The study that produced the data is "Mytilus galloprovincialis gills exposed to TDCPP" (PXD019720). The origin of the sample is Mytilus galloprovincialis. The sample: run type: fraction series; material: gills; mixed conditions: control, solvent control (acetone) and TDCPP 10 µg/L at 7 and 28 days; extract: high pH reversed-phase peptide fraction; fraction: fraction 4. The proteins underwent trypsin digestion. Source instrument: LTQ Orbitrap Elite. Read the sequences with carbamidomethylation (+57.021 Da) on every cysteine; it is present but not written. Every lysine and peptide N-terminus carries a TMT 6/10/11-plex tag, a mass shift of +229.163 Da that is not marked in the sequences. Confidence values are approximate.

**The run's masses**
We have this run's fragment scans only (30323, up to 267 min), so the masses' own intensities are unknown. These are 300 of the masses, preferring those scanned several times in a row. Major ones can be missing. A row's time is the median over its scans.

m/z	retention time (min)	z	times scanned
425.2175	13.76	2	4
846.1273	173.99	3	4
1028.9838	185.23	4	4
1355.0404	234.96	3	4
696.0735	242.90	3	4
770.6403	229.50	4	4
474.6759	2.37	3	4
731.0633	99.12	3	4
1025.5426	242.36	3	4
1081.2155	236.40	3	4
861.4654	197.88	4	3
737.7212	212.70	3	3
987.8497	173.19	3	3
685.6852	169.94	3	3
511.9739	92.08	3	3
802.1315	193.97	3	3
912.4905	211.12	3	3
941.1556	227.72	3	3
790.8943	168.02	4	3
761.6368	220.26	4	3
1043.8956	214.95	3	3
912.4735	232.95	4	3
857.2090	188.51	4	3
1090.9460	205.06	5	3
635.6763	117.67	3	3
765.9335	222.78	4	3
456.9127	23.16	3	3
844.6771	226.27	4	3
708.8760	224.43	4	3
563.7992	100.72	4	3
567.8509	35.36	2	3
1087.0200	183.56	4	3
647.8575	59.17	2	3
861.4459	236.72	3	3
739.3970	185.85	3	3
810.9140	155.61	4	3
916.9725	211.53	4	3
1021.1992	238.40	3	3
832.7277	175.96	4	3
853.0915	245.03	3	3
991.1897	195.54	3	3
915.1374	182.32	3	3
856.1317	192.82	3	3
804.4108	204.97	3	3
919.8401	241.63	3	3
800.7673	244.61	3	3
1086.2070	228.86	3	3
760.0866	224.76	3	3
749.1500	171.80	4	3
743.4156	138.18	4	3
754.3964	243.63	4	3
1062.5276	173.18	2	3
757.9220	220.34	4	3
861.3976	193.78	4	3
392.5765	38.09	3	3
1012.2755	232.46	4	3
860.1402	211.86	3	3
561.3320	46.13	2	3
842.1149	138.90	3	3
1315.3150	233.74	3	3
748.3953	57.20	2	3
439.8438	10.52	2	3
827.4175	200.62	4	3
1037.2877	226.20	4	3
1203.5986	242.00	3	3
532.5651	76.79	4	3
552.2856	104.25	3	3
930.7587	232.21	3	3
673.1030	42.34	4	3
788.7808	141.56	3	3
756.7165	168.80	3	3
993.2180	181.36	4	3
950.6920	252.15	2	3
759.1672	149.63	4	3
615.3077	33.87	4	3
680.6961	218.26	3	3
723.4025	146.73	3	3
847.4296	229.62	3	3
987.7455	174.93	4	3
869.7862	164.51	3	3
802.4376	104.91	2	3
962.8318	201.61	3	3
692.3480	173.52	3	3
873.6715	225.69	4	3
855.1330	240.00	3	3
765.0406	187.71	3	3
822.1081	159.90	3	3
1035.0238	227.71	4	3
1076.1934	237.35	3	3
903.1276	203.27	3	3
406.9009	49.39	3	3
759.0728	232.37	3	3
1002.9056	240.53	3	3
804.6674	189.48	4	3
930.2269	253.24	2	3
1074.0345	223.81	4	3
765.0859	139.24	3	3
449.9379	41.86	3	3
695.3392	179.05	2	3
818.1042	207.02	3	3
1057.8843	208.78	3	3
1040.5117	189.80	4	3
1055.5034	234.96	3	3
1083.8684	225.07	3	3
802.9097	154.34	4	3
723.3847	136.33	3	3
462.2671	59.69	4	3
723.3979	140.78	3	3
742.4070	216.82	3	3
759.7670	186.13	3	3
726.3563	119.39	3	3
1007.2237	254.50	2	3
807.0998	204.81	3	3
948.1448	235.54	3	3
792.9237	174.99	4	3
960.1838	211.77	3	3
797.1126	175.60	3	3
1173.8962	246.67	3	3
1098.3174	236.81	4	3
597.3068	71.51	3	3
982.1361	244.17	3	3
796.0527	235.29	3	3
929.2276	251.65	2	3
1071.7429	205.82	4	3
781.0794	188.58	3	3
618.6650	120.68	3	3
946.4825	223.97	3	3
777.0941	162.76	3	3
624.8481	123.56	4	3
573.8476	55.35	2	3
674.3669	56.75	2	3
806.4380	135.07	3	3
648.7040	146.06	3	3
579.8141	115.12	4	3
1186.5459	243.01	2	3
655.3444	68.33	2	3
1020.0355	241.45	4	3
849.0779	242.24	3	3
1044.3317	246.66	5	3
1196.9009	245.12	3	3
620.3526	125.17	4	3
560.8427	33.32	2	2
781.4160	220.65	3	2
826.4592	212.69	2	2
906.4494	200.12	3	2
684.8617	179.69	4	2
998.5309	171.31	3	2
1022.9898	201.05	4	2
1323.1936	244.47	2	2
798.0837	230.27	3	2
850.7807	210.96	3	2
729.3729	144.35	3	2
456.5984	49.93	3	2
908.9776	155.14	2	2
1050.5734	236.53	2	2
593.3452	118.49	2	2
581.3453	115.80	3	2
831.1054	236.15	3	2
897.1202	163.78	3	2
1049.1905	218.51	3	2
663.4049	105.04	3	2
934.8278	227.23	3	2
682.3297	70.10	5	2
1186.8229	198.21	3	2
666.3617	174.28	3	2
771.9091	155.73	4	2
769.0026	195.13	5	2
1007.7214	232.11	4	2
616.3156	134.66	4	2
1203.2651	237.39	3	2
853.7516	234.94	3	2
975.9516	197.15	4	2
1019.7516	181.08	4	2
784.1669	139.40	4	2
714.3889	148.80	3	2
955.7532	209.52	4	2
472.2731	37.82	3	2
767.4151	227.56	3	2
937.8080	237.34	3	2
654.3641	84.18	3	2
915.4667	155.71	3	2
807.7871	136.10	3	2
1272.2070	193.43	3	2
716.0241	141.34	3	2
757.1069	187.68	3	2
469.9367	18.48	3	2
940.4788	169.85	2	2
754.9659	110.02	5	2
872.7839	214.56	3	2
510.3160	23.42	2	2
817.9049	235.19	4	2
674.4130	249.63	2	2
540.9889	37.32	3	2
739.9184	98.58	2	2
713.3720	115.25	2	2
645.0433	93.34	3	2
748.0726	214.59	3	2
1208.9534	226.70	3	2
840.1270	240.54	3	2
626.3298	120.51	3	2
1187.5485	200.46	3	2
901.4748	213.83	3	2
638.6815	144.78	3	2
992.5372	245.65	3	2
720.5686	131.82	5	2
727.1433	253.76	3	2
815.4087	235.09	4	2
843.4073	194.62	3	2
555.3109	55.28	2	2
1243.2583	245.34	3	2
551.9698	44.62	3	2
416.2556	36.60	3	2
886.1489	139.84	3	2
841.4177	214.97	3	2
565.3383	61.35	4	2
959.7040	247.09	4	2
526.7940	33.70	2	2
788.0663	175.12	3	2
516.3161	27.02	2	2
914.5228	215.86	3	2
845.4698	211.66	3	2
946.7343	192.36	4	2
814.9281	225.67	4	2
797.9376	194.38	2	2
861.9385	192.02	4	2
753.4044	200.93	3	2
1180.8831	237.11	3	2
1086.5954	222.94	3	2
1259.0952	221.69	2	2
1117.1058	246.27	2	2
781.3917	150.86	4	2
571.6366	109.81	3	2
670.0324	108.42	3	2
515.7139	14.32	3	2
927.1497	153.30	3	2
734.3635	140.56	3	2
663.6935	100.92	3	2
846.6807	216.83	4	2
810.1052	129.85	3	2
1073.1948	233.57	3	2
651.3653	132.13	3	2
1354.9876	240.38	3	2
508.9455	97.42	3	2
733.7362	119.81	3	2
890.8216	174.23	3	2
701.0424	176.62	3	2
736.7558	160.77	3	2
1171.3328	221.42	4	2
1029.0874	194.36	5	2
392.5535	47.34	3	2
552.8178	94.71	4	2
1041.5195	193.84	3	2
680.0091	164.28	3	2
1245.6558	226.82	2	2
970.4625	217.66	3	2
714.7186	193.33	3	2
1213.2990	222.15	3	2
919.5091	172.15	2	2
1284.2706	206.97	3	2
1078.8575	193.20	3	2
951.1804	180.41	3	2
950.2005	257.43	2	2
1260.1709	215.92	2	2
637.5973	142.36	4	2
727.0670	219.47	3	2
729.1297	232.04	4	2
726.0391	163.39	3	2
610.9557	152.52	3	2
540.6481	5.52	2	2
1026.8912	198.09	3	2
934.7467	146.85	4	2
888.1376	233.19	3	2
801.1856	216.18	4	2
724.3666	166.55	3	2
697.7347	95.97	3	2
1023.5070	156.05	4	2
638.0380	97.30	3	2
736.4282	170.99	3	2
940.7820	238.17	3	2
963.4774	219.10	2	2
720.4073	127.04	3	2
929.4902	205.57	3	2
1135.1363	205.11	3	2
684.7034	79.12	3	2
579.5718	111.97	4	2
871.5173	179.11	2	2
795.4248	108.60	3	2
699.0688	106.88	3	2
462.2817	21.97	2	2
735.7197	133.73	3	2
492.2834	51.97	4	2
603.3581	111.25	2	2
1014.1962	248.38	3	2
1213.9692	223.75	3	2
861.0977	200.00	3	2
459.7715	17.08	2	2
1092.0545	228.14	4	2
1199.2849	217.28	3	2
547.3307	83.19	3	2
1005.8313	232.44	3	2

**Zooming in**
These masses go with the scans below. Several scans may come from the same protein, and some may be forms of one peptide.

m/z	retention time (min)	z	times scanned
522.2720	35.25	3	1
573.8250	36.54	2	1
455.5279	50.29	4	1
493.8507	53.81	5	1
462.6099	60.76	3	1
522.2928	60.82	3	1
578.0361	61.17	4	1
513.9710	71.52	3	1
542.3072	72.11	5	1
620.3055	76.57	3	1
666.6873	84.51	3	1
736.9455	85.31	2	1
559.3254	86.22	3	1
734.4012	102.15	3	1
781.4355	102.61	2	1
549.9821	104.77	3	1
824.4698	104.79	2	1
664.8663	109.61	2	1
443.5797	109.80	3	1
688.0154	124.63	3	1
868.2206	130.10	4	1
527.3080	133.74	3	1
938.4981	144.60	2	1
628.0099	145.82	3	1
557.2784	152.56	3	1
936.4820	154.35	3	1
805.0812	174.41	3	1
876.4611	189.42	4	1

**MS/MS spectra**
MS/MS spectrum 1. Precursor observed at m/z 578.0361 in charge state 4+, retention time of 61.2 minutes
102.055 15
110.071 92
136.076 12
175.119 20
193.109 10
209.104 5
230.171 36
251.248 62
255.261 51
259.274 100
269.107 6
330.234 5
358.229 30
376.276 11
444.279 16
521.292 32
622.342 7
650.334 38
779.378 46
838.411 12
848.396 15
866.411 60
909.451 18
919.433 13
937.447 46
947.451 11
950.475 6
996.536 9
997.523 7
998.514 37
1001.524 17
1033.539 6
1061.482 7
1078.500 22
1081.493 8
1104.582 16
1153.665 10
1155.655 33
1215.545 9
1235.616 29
Leading candidate: QYEESAHMAQEEKDR [99%]
From: Radixin (MGAL_10B004859, A0A8B6D723)
Fragment annotation: 102.055 (E immonium), 110.071 (H immonium), 136.076 (Y immonium), 175.119 (y1), 209.104 (internal-AH), 230.171 (tag ion), 269.107 (internal-HM), 330.234 (a1), 358.229 (b1), 521.292 (b2), 622.342 (a3), 650.334 (b3), 779.378 (b4), 838.411 (a5), 848.396 (b5-H2O), 866.411 (b5), 909.451 (a6), 919.433 (b6-H2O), 937.447 (b6), 1033.539 (y6), 1104.582 (y7), 1235.616 (y8)

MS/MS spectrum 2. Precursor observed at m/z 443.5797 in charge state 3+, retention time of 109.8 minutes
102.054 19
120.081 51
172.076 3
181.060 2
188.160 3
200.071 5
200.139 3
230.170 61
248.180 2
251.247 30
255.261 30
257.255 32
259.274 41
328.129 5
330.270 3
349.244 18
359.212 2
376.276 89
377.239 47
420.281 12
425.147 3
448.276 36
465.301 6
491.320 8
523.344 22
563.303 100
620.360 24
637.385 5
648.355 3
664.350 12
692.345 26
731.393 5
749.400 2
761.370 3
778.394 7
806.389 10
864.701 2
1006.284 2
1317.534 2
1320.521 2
Leading candidate: FADENFK [99%]
From: Peptidyl-prolyl cis-trans isomerase (MGAL_10B022338, A0A8B6C6Z2)
Fragment annotation: 102.054 (E immonium), 120.081 (F immonium), 230.170 (tag ion), 349.244 (a1), 376.276 (y1), 377.239 (b1), 420.281 (a2), 448.276 (b2), 523.344 (y2), 563.303 (b3), 620.360 (y3-NH3), 637.385 (y3), 664.350 (a4), 692.345 (b4), 749.400 (y4-NH3), 778.394 (a5), 806.389 (b5)

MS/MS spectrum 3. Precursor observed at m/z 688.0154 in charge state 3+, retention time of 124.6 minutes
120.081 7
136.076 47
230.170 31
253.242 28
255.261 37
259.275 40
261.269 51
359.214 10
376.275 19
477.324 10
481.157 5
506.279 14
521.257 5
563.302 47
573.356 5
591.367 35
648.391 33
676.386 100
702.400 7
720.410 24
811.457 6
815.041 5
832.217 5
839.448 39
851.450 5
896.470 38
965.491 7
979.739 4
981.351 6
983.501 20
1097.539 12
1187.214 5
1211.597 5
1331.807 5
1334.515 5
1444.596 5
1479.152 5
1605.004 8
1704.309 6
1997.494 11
Leading candidate: EFGLYGSNNMENTK [99%]
From: Prostaglandin-H2 D-isomerase / glutathione transferase (MGAL_10B026013, A0A8B6DV09)
Fragment annotation: 120.081 (F immonium), 136.076 (Y immonium), 230.170 (tag ion), 359.214 (b1), 376.275 (y1), 477.324 (y2), 506.279 (b2), 563.302 (b3), 573.356 (y3-H2O), 591.367 (y3), 648.391 (a4), 676.386 (b4), 702.400 (y4-H2O), 720.410 (y4), 811.457 (a5), 839.448 (b5), 851.450 (y5), 896.470 (b6), 965.491 (y6), 983.501 (b7), 1097.539 (b8), 1211.597 (b9)

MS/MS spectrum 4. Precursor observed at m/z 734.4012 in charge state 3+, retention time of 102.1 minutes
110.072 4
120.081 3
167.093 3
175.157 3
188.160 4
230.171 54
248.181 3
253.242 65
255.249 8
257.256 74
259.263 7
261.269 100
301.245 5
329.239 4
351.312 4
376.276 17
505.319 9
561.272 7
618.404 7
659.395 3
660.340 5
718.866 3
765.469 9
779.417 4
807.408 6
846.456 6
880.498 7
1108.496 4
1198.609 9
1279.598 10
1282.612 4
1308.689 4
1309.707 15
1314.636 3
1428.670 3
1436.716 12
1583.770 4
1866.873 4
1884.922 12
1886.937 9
Leading candidate: VSKDDSGSSDFIEK [99%]
From: Sorting nexin-2 (MGAL_10B019760, A0A8B6DEG7)
Fragment annotation: 120.081 (F immonium), 230.171 (tag ion), 301.245 (a1), 329.239 (b1), 376.276 (y1), 505.319 (y2), 618.404 (y3), 718.866 (b10(2+)), 765.469 (y4), 880.498 (y5), 1198.609 (y9), 1428.670 (y11), 1436.716 (b10)

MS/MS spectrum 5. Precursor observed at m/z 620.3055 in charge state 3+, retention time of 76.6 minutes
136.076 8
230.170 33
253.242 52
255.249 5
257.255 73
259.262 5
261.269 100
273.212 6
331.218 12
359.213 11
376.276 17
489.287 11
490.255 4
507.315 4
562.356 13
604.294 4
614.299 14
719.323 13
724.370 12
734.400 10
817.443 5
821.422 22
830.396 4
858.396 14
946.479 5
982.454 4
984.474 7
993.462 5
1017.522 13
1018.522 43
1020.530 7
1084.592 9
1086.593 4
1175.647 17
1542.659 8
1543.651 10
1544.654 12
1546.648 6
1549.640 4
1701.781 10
Leading candidate: EMNDRYPGCMK [99%]
From: phosphoenolpyruvate carboxykinase (GTP) (MGAL_10B018446, A0A8B6CG53)
Fragment annotation: 136.076 (Y immonium), 230.170 (tag ion), 331.218 (a1), 359.213 (b1), 376.276 (y1), 490.255 (b2), 507.315 (y2), 604.294 (b3), 614.299 (parent-H2O(3+)), 719.323 (b4), 724.370 (y4), 821.422 (y5), 858.396 (b5-NH3), 984.474 (y6)

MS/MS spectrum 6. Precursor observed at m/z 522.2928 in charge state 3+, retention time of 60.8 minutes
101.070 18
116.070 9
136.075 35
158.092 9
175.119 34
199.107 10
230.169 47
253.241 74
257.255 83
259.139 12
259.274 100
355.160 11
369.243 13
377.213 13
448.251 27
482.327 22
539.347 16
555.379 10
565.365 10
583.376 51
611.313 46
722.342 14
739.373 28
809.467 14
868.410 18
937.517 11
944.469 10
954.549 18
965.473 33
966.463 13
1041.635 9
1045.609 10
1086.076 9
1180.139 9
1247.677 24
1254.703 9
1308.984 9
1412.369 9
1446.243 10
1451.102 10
Leading candidate: RLTPEQYATTR [99%]
From: peptide-methionine (R)-S-oxide reductase (MGAL_10B093982, A0A8B6D5V2)
Fragment annotation: 101.070 (Q immonium), 136.075 (Y immonium), 158.092 (y1-NH3), 175.119 (y1), 199.107 (internal-TP), 230.169 (tag ion), 259.139 (y2-NH3), 355.160 (internal-PEQ), 377.213 (y3), 448.251 (y4), 482.327 (b2-NH3), 583.376 (b3-NH3), 611.313 (y5), 722.342 (y6-NH3), 739.373 (y6), 809.467 (b5-NH3), 868.410 (y7), 937.517 (b6-NH3), 954.549 (b6), 965.473 (y8)

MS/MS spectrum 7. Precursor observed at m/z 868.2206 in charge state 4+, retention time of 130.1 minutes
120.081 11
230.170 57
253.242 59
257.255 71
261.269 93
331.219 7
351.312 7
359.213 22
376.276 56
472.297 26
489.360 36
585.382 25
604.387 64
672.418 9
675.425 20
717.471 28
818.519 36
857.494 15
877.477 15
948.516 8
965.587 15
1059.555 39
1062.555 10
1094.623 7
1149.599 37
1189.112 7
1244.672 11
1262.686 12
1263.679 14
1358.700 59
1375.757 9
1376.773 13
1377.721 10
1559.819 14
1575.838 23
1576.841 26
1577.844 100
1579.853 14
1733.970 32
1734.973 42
Leading candidate: VTASKPSKEEEEEEDEFTIDIK [90%]
From: Sorting nexin-2 (MGAL_10B019760, A0A8B6DEG7)
Fragment annotation: 120.081 (F immonium), 230.170 (tag ion), 376.276 (y1), 489.360 (y2), 604.387 (y3), 717.471 (y4), 818.519 (y5), 965.587 (y6), 1094.623 (y7)

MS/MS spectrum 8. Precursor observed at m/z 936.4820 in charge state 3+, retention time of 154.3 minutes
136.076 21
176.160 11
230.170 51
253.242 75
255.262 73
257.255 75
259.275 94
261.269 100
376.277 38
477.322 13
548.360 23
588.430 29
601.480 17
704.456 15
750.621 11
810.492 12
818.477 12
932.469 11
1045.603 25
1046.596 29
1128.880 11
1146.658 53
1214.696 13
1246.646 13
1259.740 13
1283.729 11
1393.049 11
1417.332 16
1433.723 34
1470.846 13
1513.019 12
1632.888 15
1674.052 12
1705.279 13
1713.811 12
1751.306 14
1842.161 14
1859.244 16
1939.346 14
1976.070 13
Leading candidate: VDAYDRPELCLGSYEYVATK [90%]
From: Protein transport protein SEC24 (MGAL_10B011576, A0A8B6CK18)
Fragment annotation: 136.076 (Y immonium), 230.170 (tag ion), 376.277 (y1), 477.322 (y2), 548.360 (y3), 810.492 (y5), 932.469 (b6-NH3), 1246.646 (y9)

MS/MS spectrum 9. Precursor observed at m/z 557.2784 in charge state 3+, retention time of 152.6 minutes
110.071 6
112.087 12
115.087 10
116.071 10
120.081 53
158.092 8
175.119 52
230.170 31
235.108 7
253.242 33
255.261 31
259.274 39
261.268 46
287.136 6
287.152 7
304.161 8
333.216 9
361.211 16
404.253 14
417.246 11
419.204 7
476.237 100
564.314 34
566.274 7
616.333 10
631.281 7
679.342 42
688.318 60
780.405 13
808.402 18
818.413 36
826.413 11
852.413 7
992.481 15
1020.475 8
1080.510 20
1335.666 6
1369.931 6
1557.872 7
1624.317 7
Leading candidate: MDPDFRDFLER [99%]
From: Sorting nexin-2 (MGAL_10B019760, A0A8B6DEG7)
Fragment annotation: 112.087 (R-NH3 immonium), 120.081 (F immonium), 158.092 (y1-NH3), 175.119 (y1), 230.170 (tag ion), 287.136 (y2-NH3), 304.161 (y2), 333.216 (a1), 361.211 (b1), 417.246 (y3), 419.204 (internal-DFR), 476.237 (b2), 564.314 (y4), 566.274 (internal-FRDF), 631.281 (internal-PDFRD), 679.342 (y5), 688.318 (b4), 818.413 (y6-NH3), 1080.510 (y8-NH3)

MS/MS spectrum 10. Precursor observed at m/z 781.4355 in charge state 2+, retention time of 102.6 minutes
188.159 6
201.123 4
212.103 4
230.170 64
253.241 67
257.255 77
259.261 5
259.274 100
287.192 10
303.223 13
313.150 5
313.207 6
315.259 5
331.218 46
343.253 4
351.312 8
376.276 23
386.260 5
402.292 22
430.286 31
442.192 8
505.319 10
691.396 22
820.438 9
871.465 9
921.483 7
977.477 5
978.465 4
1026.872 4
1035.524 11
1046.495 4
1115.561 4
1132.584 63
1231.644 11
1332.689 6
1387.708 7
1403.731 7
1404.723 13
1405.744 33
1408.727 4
Leading candidate: TVPNTEWEK [99%]
From: peptide-methionine (R)-S-oxide reductase (MGAL_10B093982, A0A8B6D5V2)
Fragment annotation: 230.170 (tag ion), 303.223 (a1), 313.150 (internal-PNT), 331.218 (b1), 376.276 (y1), 402.292 (a2), 430.286 (b2), 442.192 (internal-PNTE), 505.319 (y2), 691.396 (y3), 820.438 (y4), 871.465 (b6), 921.483 (y5), 1035.524 (y6), 1115.561 (y7-NH3), 1132.584 (y7), 1231.644 (y8)

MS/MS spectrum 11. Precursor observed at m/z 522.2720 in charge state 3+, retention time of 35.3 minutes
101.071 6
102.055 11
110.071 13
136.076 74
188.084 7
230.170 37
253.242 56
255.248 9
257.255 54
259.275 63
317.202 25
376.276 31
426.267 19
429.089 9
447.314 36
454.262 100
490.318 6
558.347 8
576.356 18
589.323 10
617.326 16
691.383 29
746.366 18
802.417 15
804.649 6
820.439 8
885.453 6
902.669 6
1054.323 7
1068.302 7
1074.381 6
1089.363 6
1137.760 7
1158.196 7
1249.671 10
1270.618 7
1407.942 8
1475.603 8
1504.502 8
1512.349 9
Leading candidate: SHYEQDEAK [99%]
From: Prostaglandin-H2 D-isomerase / glutathione transferase (MGAL_10B026013, A0A8B6DV09)
Fragment annotation: 101.071 (Q immonium), 102.055 (E immonium), 110.071 (H immonium), 136.076 (Y immonium), 230.170 (tag ion), 317.202 (b1), 376.276 (y1), 426.267 (a2), 447.314 (y2), 454.262 (b2), 558.347 (y3-H2O), 576.356 (y3), 617.326 (b3), 691.383 (y4), 746.366 (b4), 802.417 (y5-NH3)

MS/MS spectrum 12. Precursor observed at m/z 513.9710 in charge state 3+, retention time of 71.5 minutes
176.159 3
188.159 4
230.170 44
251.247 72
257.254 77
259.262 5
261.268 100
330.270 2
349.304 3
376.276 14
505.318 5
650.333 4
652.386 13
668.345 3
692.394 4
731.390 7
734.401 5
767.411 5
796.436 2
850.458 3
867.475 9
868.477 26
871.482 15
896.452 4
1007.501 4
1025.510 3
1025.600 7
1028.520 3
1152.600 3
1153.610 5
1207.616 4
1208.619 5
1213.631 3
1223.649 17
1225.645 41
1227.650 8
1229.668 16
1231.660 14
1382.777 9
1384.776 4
Leading candidate: GKEDFEK [90%]
From: Sorting nexin-2 (MGAL_10B019760, A0A8B6DEG7)
Fragment annotation: 230.170 (tag ion), 376.276 (y1), 505.318 (y2), 652.386 (y3), 767.411 (y4), 896.452 (y5)

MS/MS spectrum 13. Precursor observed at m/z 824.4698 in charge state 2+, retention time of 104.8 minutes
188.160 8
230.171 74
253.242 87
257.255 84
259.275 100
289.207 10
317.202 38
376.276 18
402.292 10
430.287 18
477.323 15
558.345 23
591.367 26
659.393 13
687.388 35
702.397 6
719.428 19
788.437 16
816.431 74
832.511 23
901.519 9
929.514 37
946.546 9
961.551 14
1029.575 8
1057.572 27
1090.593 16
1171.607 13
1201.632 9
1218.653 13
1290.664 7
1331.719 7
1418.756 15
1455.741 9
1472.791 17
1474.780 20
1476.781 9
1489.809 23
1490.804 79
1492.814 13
Leading candidate: SLQEELQNTK [99%]
From: Radixin (MGAL_10B004859, A0A8B6D723)
Fragment annotation: 230.171 (tag ion), 289.207 (a1), 317.202 (b1), 376.276 (y1), 402.292 (a2), 430.287 (b2), 477.323 (y2), 558.345 (b3), 591.367 (y3), 659.393 (a4), 687.388 (b4), 702.397 (y4-NH3), 719.428 (y4), 788.437 (a5), 816.431 (b5), 832.511 (y5), 901.519 (a6), 929.514 (b6), 961.551 (y6), 1029.575 (a7), 1057.572 (b7), 1090.593 (y7), 1171.607 (b8), 1201.632 (y8-NH3), 1218.653 (y8)

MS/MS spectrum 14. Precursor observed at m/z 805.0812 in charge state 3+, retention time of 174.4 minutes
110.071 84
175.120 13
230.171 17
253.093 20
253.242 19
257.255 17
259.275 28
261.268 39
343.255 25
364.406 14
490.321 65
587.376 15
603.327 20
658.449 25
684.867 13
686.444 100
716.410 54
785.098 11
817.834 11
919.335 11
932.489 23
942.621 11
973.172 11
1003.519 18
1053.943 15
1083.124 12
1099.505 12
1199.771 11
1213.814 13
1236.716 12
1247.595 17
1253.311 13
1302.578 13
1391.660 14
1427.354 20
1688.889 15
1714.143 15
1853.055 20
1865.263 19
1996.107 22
Leading candidate: IFPVHDLDDEATDIPMSIR [99%]
From: Protein transport protein SEC24 (MGAL_10B011576, A0A8B6CK18)
Fragment annotation: 110.071 (H immonium), 175.120 (y1), 230.171 (tag ion), 253.093 (internal-HD), 343.255 (b1), 490.321 (b2), 587.376 (b3), 603.327 (y5), 658.449 (a4), 686.444 (b4), 716.410 (y6), 932.489 (y8), 1003.519 (y9), 1247.595 (y11)

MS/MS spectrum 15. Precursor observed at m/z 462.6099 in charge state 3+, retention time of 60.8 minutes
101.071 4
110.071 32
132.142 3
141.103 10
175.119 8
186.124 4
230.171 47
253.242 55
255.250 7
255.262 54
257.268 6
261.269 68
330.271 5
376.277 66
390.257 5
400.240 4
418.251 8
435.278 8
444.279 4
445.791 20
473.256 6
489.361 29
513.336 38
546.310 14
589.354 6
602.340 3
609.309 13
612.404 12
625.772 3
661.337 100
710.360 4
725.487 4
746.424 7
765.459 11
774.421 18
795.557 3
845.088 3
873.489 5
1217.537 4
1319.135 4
Leading candidate: STQDIVHK [99%]
From: Neuronal cell adhesion molecule (MGAL_10B040741, A0A8B6CBW5)
Fragment annotation: 101.071 (Q immonium), 110.071 (H immonium), 230.171 (tag ion), 376.277 (y1), 390.257 (a2), 400.240 (b2-H2O), 418.251 (b2), 513.336 (y2), 546.310 (b3), 612.404 (y3), 661.337 (b4), 725.487 (y4), 746.424 (a5), 774.421 (b5), 873.489 (b6)

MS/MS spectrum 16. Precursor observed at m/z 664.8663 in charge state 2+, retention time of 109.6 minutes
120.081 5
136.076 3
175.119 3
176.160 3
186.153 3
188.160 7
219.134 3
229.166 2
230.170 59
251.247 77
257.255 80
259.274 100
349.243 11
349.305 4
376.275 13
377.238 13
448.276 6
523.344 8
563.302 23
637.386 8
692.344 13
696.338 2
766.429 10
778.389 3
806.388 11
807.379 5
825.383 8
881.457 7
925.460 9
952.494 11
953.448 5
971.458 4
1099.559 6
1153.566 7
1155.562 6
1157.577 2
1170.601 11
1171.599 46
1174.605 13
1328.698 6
Same neutral mass as scan 2, in a different charge state and at about the same time. The peaks in common include that scan's b1, b2, b3, b4, b5, y1, y2 and y3.
Leading candidate: FADENFK [99%]
From: Peptidyl-prolyl cis-trans isomerase (MGAL_10B022338, A0A8B6C6Z2)
Fragment annotation: 120.081 (F immonium), 230.170 (tag ion), 349.243 (a1), 376.275 (y1), 377.238 (b1), 448.276 (b2), 523.344 (y2), 563.302 (b3), 637.386 (y3), 692.344 (b4), 766.429 (y4), 778.389 (a5), 806.388 (b5), 881.457 (y5), 925.460 (a6), 952.494 (y6), 953.448 (b6)

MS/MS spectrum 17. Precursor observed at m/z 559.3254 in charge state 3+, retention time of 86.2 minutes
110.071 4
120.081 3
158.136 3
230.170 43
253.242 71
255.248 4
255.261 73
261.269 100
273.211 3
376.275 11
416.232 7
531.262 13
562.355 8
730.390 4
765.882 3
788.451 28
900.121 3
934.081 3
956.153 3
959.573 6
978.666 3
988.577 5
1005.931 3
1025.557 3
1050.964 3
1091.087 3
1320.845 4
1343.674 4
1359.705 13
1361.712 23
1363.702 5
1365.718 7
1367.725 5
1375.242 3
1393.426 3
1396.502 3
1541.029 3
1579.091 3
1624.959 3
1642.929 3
Leading candidate: ADDKPEWK [85%]
From: Splicing factor 3A subunit 1 (MGAL_10B032753, A0A8B6DE93)
Fragment annotation: 230.170 (tag ion), 273.211 (a1), 376.275 (y1), 416.232 (b2), 531.262 (b3), 562.355 (y2), 788.451 (y4)

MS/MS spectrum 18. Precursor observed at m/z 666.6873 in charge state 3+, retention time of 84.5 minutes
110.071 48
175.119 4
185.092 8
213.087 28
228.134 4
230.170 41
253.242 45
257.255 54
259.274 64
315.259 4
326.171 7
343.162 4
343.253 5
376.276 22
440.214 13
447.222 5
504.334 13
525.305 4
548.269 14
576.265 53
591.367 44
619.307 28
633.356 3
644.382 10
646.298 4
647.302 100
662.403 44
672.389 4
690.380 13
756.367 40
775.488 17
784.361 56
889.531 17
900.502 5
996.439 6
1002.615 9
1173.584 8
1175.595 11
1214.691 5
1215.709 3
Leading candidate: GCEAHPDLNLASQK [99%]
From: Kindlin 2 (MGAL_10B024058, A0A8B6HSW4)
Fragment annotation: 110.071 (H immonium), 185.092 (internal-PD-CO), 213.087 (internal-PD), 228.134 (internal-LN), 230.170 (tag ion), 326.171 (internal-PDL), 343.162 (internal-DLN), 376.276 (y1), 440.214 (internal-PDLN), 447.222 (b2), 504.334 (y2), 548.269 (a3), 576.265 (b3), 591.367 (y3), 619.307 (a4), 647.302 (b4), 662.403 (y4), 756.367 (a5), 775.488 (y5), 784.361 (b5), 889.531 (y6), 996.439 (b7), 1002.615 (y7), 1214.691 (y9)

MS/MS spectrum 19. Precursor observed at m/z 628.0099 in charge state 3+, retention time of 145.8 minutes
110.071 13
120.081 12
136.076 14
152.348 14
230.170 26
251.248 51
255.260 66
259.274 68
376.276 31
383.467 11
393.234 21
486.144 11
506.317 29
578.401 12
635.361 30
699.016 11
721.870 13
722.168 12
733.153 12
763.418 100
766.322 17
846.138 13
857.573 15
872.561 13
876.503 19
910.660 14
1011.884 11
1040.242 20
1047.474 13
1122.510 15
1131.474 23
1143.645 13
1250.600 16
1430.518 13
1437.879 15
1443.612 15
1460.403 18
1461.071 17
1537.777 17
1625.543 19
Leading candidate: YLEQLMENQQK [99%]
From: Sorting nexin-2 (MGAL_10B019760, A0A8B6DEG7)
Fragment annotation: 136.076 (Y immonium), 230.170 (tag ion), 376.276 (y1), 393.234 (b1), 506.317 (b2), 635.361 (b3), 763.418 (b4), 876.503 (b5)

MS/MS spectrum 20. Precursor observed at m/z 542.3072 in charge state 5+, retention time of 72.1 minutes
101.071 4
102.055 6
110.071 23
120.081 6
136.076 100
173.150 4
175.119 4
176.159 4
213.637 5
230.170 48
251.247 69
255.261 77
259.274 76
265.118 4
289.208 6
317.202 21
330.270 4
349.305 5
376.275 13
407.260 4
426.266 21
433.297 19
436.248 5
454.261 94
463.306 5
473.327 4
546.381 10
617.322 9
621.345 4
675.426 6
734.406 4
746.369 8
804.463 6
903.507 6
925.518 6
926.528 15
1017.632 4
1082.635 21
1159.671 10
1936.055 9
Relative to scan 11, the neutral mass is about 1142.71 Da heavier. Recurring here: that scan's b1, b2, b3, b4 and y1.
Leading candidate: SHYEQDEAKKEELGK [99%]
From: Prostaglandin-H2 D-isomerase / glutathione transferase (MGAL_10B026013, A0A8B6DV09)
Fragment annotation: 101.071 (Q immonium), 102.055 (E immonium), 110.071 (H immonium), 136.076 (Y immonium), 230.170 (tag ion), 289.208 (a1), 317.202 (b1), 376.275 (y1), 426.266 (a2), 433.297 (y2), 436.248 (b2-H2O), 454.261 (b2), 546.381 (y3), 617.322 (b3), 675.426 (y4), 746.369 (b4), 804.463 (y5)

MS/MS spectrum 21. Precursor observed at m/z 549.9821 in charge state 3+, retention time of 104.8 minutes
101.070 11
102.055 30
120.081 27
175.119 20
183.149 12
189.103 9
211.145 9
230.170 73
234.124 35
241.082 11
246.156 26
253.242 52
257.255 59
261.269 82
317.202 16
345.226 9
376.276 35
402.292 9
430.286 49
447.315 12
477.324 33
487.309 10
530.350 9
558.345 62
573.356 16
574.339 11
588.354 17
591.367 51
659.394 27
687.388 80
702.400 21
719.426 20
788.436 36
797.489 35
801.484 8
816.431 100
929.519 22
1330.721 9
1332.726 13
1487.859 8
The same neutral mass as scan 13, in a different charge state and at about the same time. Recurring here: that scan's b3, b4, b5, b6, y1, y2, y3 and y4.
Leading candidate: SLQEELQNTK [99%]
From: Radixin (MGAL_10B004859, A0A8B6D723)
Fragment annotation: 101.070 (Q immonium), 102.055 (E immonium), 230.170 (tag ion), 317.202 (b1), 376.276 (y1), 402.292 (a2), 430.286 (b2), 477.324 (y2), 530.350 (a3), 558.345 (b3), 573.356 (y3-H2O), 574.339 (y3-NH3), 591.367 (y3), 659.394 (a4), 687.388 (b4), 702.400 (y4-NH3), 719.426 (y4), 788.436 (a5), 816.431 (b5), 929.519 (b6)

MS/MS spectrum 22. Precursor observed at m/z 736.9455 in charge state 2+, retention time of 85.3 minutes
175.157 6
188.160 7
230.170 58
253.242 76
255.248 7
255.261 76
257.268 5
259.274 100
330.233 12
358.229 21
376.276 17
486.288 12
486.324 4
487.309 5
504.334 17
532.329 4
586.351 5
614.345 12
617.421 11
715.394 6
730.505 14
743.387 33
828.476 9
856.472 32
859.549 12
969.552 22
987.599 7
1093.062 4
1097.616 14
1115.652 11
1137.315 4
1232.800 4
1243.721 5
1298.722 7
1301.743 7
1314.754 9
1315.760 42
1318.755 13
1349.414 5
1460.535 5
Leading candidate: QQQELLQK [99%]
From: Pericentriolar material 1 protein (MGAL_10B075933, A0A8B6DK06)
Fragment annotation: 230.170 (tag ion), 330.233 (a1), 358.229 (b1), 376.276 (y1), 486.288 (b2), 486.324 (y2-H2O), 487.309 (y2-NH3), 504.334 (y2), 586.351 (a3), 614.345 (b3), 617.421 (y3), 715.394 (a4), 730.505 (y4), 743.387 (b4), 828.476 (a5), 856.472 (b5), 859.549 (y5), 969.552 (b6), 987.599 (y6), 1097.616 (b7), 1115.652 (y7)

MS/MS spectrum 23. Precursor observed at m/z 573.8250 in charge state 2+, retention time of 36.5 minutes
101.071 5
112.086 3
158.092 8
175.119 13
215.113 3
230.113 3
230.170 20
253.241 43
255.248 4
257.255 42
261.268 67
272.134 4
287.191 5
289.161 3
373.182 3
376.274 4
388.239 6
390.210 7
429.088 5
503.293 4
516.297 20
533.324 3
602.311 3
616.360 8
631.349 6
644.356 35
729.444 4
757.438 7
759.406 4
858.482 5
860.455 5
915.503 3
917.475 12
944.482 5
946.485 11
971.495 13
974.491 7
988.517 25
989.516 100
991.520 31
Leading candidate: GTQQITGGR [99%]
From: Neuronal cell adhesion molecule (MGAL_10B040741, A0A8B6CBW5)
Fragment annotation: 101.071 (Q immonium), 112.086 (R-NH3 immonium), 158.092 (y1-NH3), 175.119 (y1), 215.113 (y2-NH3), 230.170 (tag ion), 272.134 (y3-NH3), 287.191 (b1), 289.161 (y3), 373.182 (y4-NH3), 388.239 (b2), 390.210 (y4), 503.293 (y5), 516.297 (b3), 616.360 (a4), 631.349 (y6), 644.356 (b4), 729.444 (a5), 757.438 (b5), 759.406 (y7), 858.482 (b6), 860.455 (y8), 915.503 (b7)

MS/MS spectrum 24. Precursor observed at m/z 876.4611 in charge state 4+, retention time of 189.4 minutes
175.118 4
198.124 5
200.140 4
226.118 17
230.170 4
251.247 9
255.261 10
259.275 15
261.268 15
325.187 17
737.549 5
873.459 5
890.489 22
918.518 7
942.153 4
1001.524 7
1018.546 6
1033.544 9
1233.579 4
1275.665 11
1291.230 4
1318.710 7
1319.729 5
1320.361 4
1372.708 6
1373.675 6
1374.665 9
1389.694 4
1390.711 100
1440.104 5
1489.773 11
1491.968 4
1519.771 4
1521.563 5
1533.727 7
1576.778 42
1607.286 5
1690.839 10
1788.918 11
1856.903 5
Leading candidate: RFLEDQVGTDVPQVIWDELDEQEKR [90%]
From: phosphoenolpyruvate carboxykinase (GTP) (MGAL_10B018446, A0A8B6CG53)
Fragment annotation: 175.118 (y1), 198.124 (internal-PQ-CO), 226.118 (internal-PQ), 230.170 (tag ion), 325.187 (internal-VPQ), 873.459 (b5-NH3), 890.489 (b5), 918.518 (y5), 1001.524 (b6-NH3), 1018.546 (b6), 1033.544 (y6), 1372.708 (b10-H2O), 1373.675 (b10-NH3), 1390.711 (b10), 1489.773 (b11), 1576.778 (y10), 1788.918 (y12)

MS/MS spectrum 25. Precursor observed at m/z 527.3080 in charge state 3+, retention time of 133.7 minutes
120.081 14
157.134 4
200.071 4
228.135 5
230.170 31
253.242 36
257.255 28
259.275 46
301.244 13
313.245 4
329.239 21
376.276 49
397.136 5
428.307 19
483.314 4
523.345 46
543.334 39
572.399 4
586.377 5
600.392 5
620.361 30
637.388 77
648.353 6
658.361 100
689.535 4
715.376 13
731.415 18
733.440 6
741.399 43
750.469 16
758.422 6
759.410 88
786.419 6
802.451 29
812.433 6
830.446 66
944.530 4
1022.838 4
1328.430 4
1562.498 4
Leading candidate: VVDDTAINFK [99%]
From: Carboxypeptidase (MGAL_10B082670, A0A8B6E6L9)
Fragment annotation: 120.081 (F immonium), 228.135 (internal-IN), 230.170 (tag ion), 301.244 (a1), 329.239 (b1), 376.276 (y1), 428.307 (b2), 523.345 (y2), 543.334 (b3), 620.361 (y3-NH3), 637.388 (y3), 658.361 (b4), 731.415 (a5), 733.440 (y4-NH3), 741.399 (b5-H2O), 750.469 (y4), 759.410 (b5), 802.451 (a6), 812.433 (b6-H2O), 830.446 (b6)

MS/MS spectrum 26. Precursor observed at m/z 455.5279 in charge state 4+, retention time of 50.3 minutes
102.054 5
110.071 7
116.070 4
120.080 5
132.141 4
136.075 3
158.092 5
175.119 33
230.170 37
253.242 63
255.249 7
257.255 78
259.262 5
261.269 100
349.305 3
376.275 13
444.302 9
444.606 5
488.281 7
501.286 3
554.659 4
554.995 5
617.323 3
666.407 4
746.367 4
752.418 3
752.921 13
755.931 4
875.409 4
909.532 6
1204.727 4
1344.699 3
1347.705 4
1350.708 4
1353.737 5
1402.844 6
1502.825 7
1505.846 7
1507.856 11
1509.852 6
Leading candidate: KKEEEALER [90%]
From: Splicing factor 3A subunit 1 (MGAL_10B032753, A0A8B6DE93)
Fragment annotation: 102.054 (E immonium), 158.092 (y1-NH3), 175.119 (y1), 230.170 (tag ion), 444.606 (b5(3+)), 488.281 (y4), 617.323 (y5), 666.407 (b5(2+)), 746.367 (y6), 875.409 (y7), 1402.844 (b6)

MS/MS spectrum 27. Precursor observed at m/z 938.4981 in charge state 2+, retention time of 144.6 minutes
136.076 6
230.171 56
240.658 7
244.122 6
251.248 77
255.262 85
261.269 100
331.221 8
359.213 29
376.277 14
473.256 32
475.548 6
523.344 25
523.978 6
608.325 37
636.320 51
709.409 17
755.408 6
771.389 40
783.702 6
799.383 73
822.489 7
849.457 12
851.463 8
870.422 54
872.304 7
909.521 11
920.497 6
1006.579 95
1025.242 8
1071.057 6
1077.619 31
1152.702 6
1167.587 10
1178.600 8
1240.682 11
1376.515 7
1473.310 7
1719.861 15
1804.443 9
Leading candidate: ENYYAPSLGEFK [99%]
From: NADH dehydrogenase [ubiquinone] 1 alpha subcomplex subunit 9, mitochondrial (MGAL_10B042570, A0A8B6HF84)
Fragment annotation: 136.076 (Y immonium), 230.171 (tag ion), 331.221 (a1), 359.213 (b1), 376.277 (y1), 473.256 (b2), 523.344 (y2), 608.325 (a3), 636.320 (b3), 709.409 (y4), 771.389 (a4), 799.383 (b4), 822.489 (y5), 870.422 (b5), 909.521 (y6), 1006.579 (y7), 1077.619 (y8), 1167.587 (b8), 1240.682 (y9)

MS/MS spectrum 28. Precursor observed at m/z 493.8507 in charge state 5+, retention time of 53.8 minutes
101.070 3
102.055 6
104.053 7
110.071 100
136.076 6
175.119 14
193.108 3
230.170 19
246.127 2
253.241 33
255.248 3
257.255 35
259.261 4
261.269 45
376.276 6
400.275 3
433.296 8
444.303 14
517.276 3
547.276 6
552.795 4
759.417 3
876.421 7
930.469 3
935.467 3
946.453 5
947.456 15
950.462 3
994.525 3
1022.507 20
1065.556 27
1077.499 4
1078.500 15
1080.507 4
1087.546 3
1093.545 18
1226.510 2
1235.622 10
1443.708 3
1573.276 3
Compared with scan 1, the neutral mass is about 156.10 Da heavier. Recurring here: that scan's y1 and y8. Shifted by that mass: scan 1's b4 to 935.467 (b5 here), b5 to 1022.507 (b6 here), b6 to 1093.545 (b7 here).
Leading candidate: RQYEESAHMAQEEKDR [90%]
From: Radixin (MGAL_10B004859, A0A8B6D723)
Fragment annotation: 101.070 (Q immonium), 102.055 (E immonium), 104.053 (M immonium), 110.071 (H immonium), 136.076 (Y immonium), 175.119 (y1), 230.170 (tag ion), 517.276 (y6(2+)), 547.276 (b7(2+)), 552.795 (y7(2+)), 759.417 (y4-NH3), 935.467 (b5), 1022.507 (b6), 1065.556 (a7), 1087.546 (y7-NH3), 1093.545 (b7), 1235.622 (y8), 1443.708 (y10)

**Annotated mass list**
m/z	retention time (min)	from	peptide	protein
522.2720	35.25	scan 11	SHYEQDEAK	Prostaglandin-H2 D-isomerase / glutathione transferase (A0A8B6DV09)
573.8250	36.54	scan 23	GTQQITGGR	Neuronal cell adhesion molecule (A0A8B6CBW5)
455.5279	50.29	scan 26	KKEEEALER	Splicing factor 3A subunit 1 (A0A8B6DE93)
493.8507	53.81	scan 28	RQYEESAHMAQEEKDR	Radixin (A0A8B6D723)
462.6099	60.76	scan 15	STQDIVHK	Neuronal cell adhesion molecule (A0A8B6CBW5)
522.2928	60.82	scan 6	RLTPEQYATTR	peptide-methionine (R)-S-oxide reductase (A0A8B6D5V2)
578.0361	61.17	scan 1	QYEESAHMAQEEKDR	Radixin (A0A8B6D723)
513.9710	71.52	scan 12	GKEDFEK	Sorting nexin-2 (A0A8B6DEG7)
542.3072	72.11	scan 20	SHYEQDEAKKEELGK	Prostaglandin-H2 D-isomerase / glutathione transferase (A0A8B6DV09)
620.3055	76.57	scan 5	EMNDRYPGCMK	phosphoenolpyruvate carboxykinase (GTP) (A0A8B6CG53)
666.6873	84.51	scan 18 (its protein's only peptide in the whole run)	GCEAHPDLNLASQK	Kindlin 2 (A0A8B6HSW4) (rests on one peptide)
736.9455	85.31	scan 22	QQQELLQK	Pericentriolar material 1 protein (A0A8B6DK06)
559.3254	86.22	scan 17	ADDKPEWK	Splicing factor 3A subunit 1 (A0A8B6DE93)
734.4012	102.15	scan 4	VSKDDSGSSDFIEK	Sorting nexin-2 (A0A8B6DEG7)
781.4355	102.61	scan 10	TVPNTEWEK	peptide-methionine (R)-S-oxide reductase (A0A8B6D5V2)
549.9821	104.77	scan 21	SLQEELQNTK	Radixin (A0A8B6D723)
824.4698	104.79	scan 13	SLQEELQNTK	Radixin (A0A8B6D723)
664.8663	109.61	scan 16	FADENFK	Peptidyl-prolyl cis-trans isomerase (A0A8B6C6Z2)
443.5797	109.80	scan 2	FADENFK	Peptidyl-prolyl cis-trans isomerase (A0A8B6C6Z2)
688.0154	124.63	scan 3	EFGLYGSNNMENTK	Prostaglandin-H2 D-isomerase / glutathione transferase (A0A8B6DV09)
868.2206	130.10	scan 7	VTASKPSKEEEEEEDEFTIDIK	Sorting nexin-2 (A0A8B6DEG7)
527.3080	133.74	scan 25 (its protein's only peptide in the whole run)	VVDDTAINFK	Carboxypeptidase (A0A8B6E6L9) (rests on one peptide)
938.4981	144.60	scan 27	ENYYAPSLGEFK	NADH dehydrogenase [ubiquinone] 1 alpha subcomplex subunit 9, mitochondrial (A0A8B6HF84)
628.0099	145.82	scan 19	YLEQLMENQQK	Sorting nexin-2 (A0A8B6DEG7)
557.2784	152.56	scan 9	MDPDFRDFLER	Sorting nexin-2 (A0A8B6DEG7)
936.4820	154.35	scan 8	VDAYDRPELCLGSYEYVATK	Protein transport protein SEC24 (A0A8B6CK18)
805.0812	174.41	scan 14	IFPVHDLDDEATDIPMSIR	Protein transport protein SEC24 (A0A8B6CK18)
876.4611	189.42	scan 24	RFLEDQVGTDVPQVIWDELDEQEKR	phosphoenolpyruvate carboxykinase (GTP) (A0A8B6CG53)

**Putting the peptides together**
- Scans 1, 13, 21 and 28: 3 peptides of Radixin (MGAL_10B004859, A0A8B6D723). These scans cover residues 407-422 and 565-574 of its 618 residues.
- Scans 3, 11 and 20: 3 peptides of Prostaglandin-H2 D-isomerase / glutathione transferase (MGAL_10B026013, A0A8B6DV09). These scans cover residues 76-89 and 107-121 of its 208 residues.
- Scans 4, 7, 9, 12 and 19: 5 peptides of Sorting nexin-2 (MGAL_10B019760, A0A8B6DEG7). These scans cover residues 130-151, 227-240, 260-270, 467-473 and 500-510 of its 526 residues.
- Scans 5 and 24: 2 peptides of phosphoenolpyruvate carboxykinase (GTP) (MGAL_10B018446, A0A8B6CG53). These scans cover residues 147-157 and 617-641 of its 646 residues.
- Scans 6 and 10: 2 peptides of peptide-methionine (R)-S-oxide reductase (MGAL_10B093982, A0A8B6D5V2). These scans cover residues 192-211 of its 243 residues.
- Scans 8 and 14: 2 peptides of Protein transport protein SEC24 (MGAL_10B011576, A0A8B6CK18). These scans cover residues 535-554 and 1016-1034 of its 1159 residues.
- Scans 15 and 23: 2 peptides of Neuronal cell adhesion molecule (MGAL_10B040741, A0A8B6CBW5). These scans cover residues 451-459 and 1160-1167 of its 1364 residues.
- Scans 17 and 26: 2 peptides of Splicing factor 3A subunit 1 (MGAL_10B032753, A0A8B6DE93). These scans cover residues 227-235 and 667-674 of its 746 residues.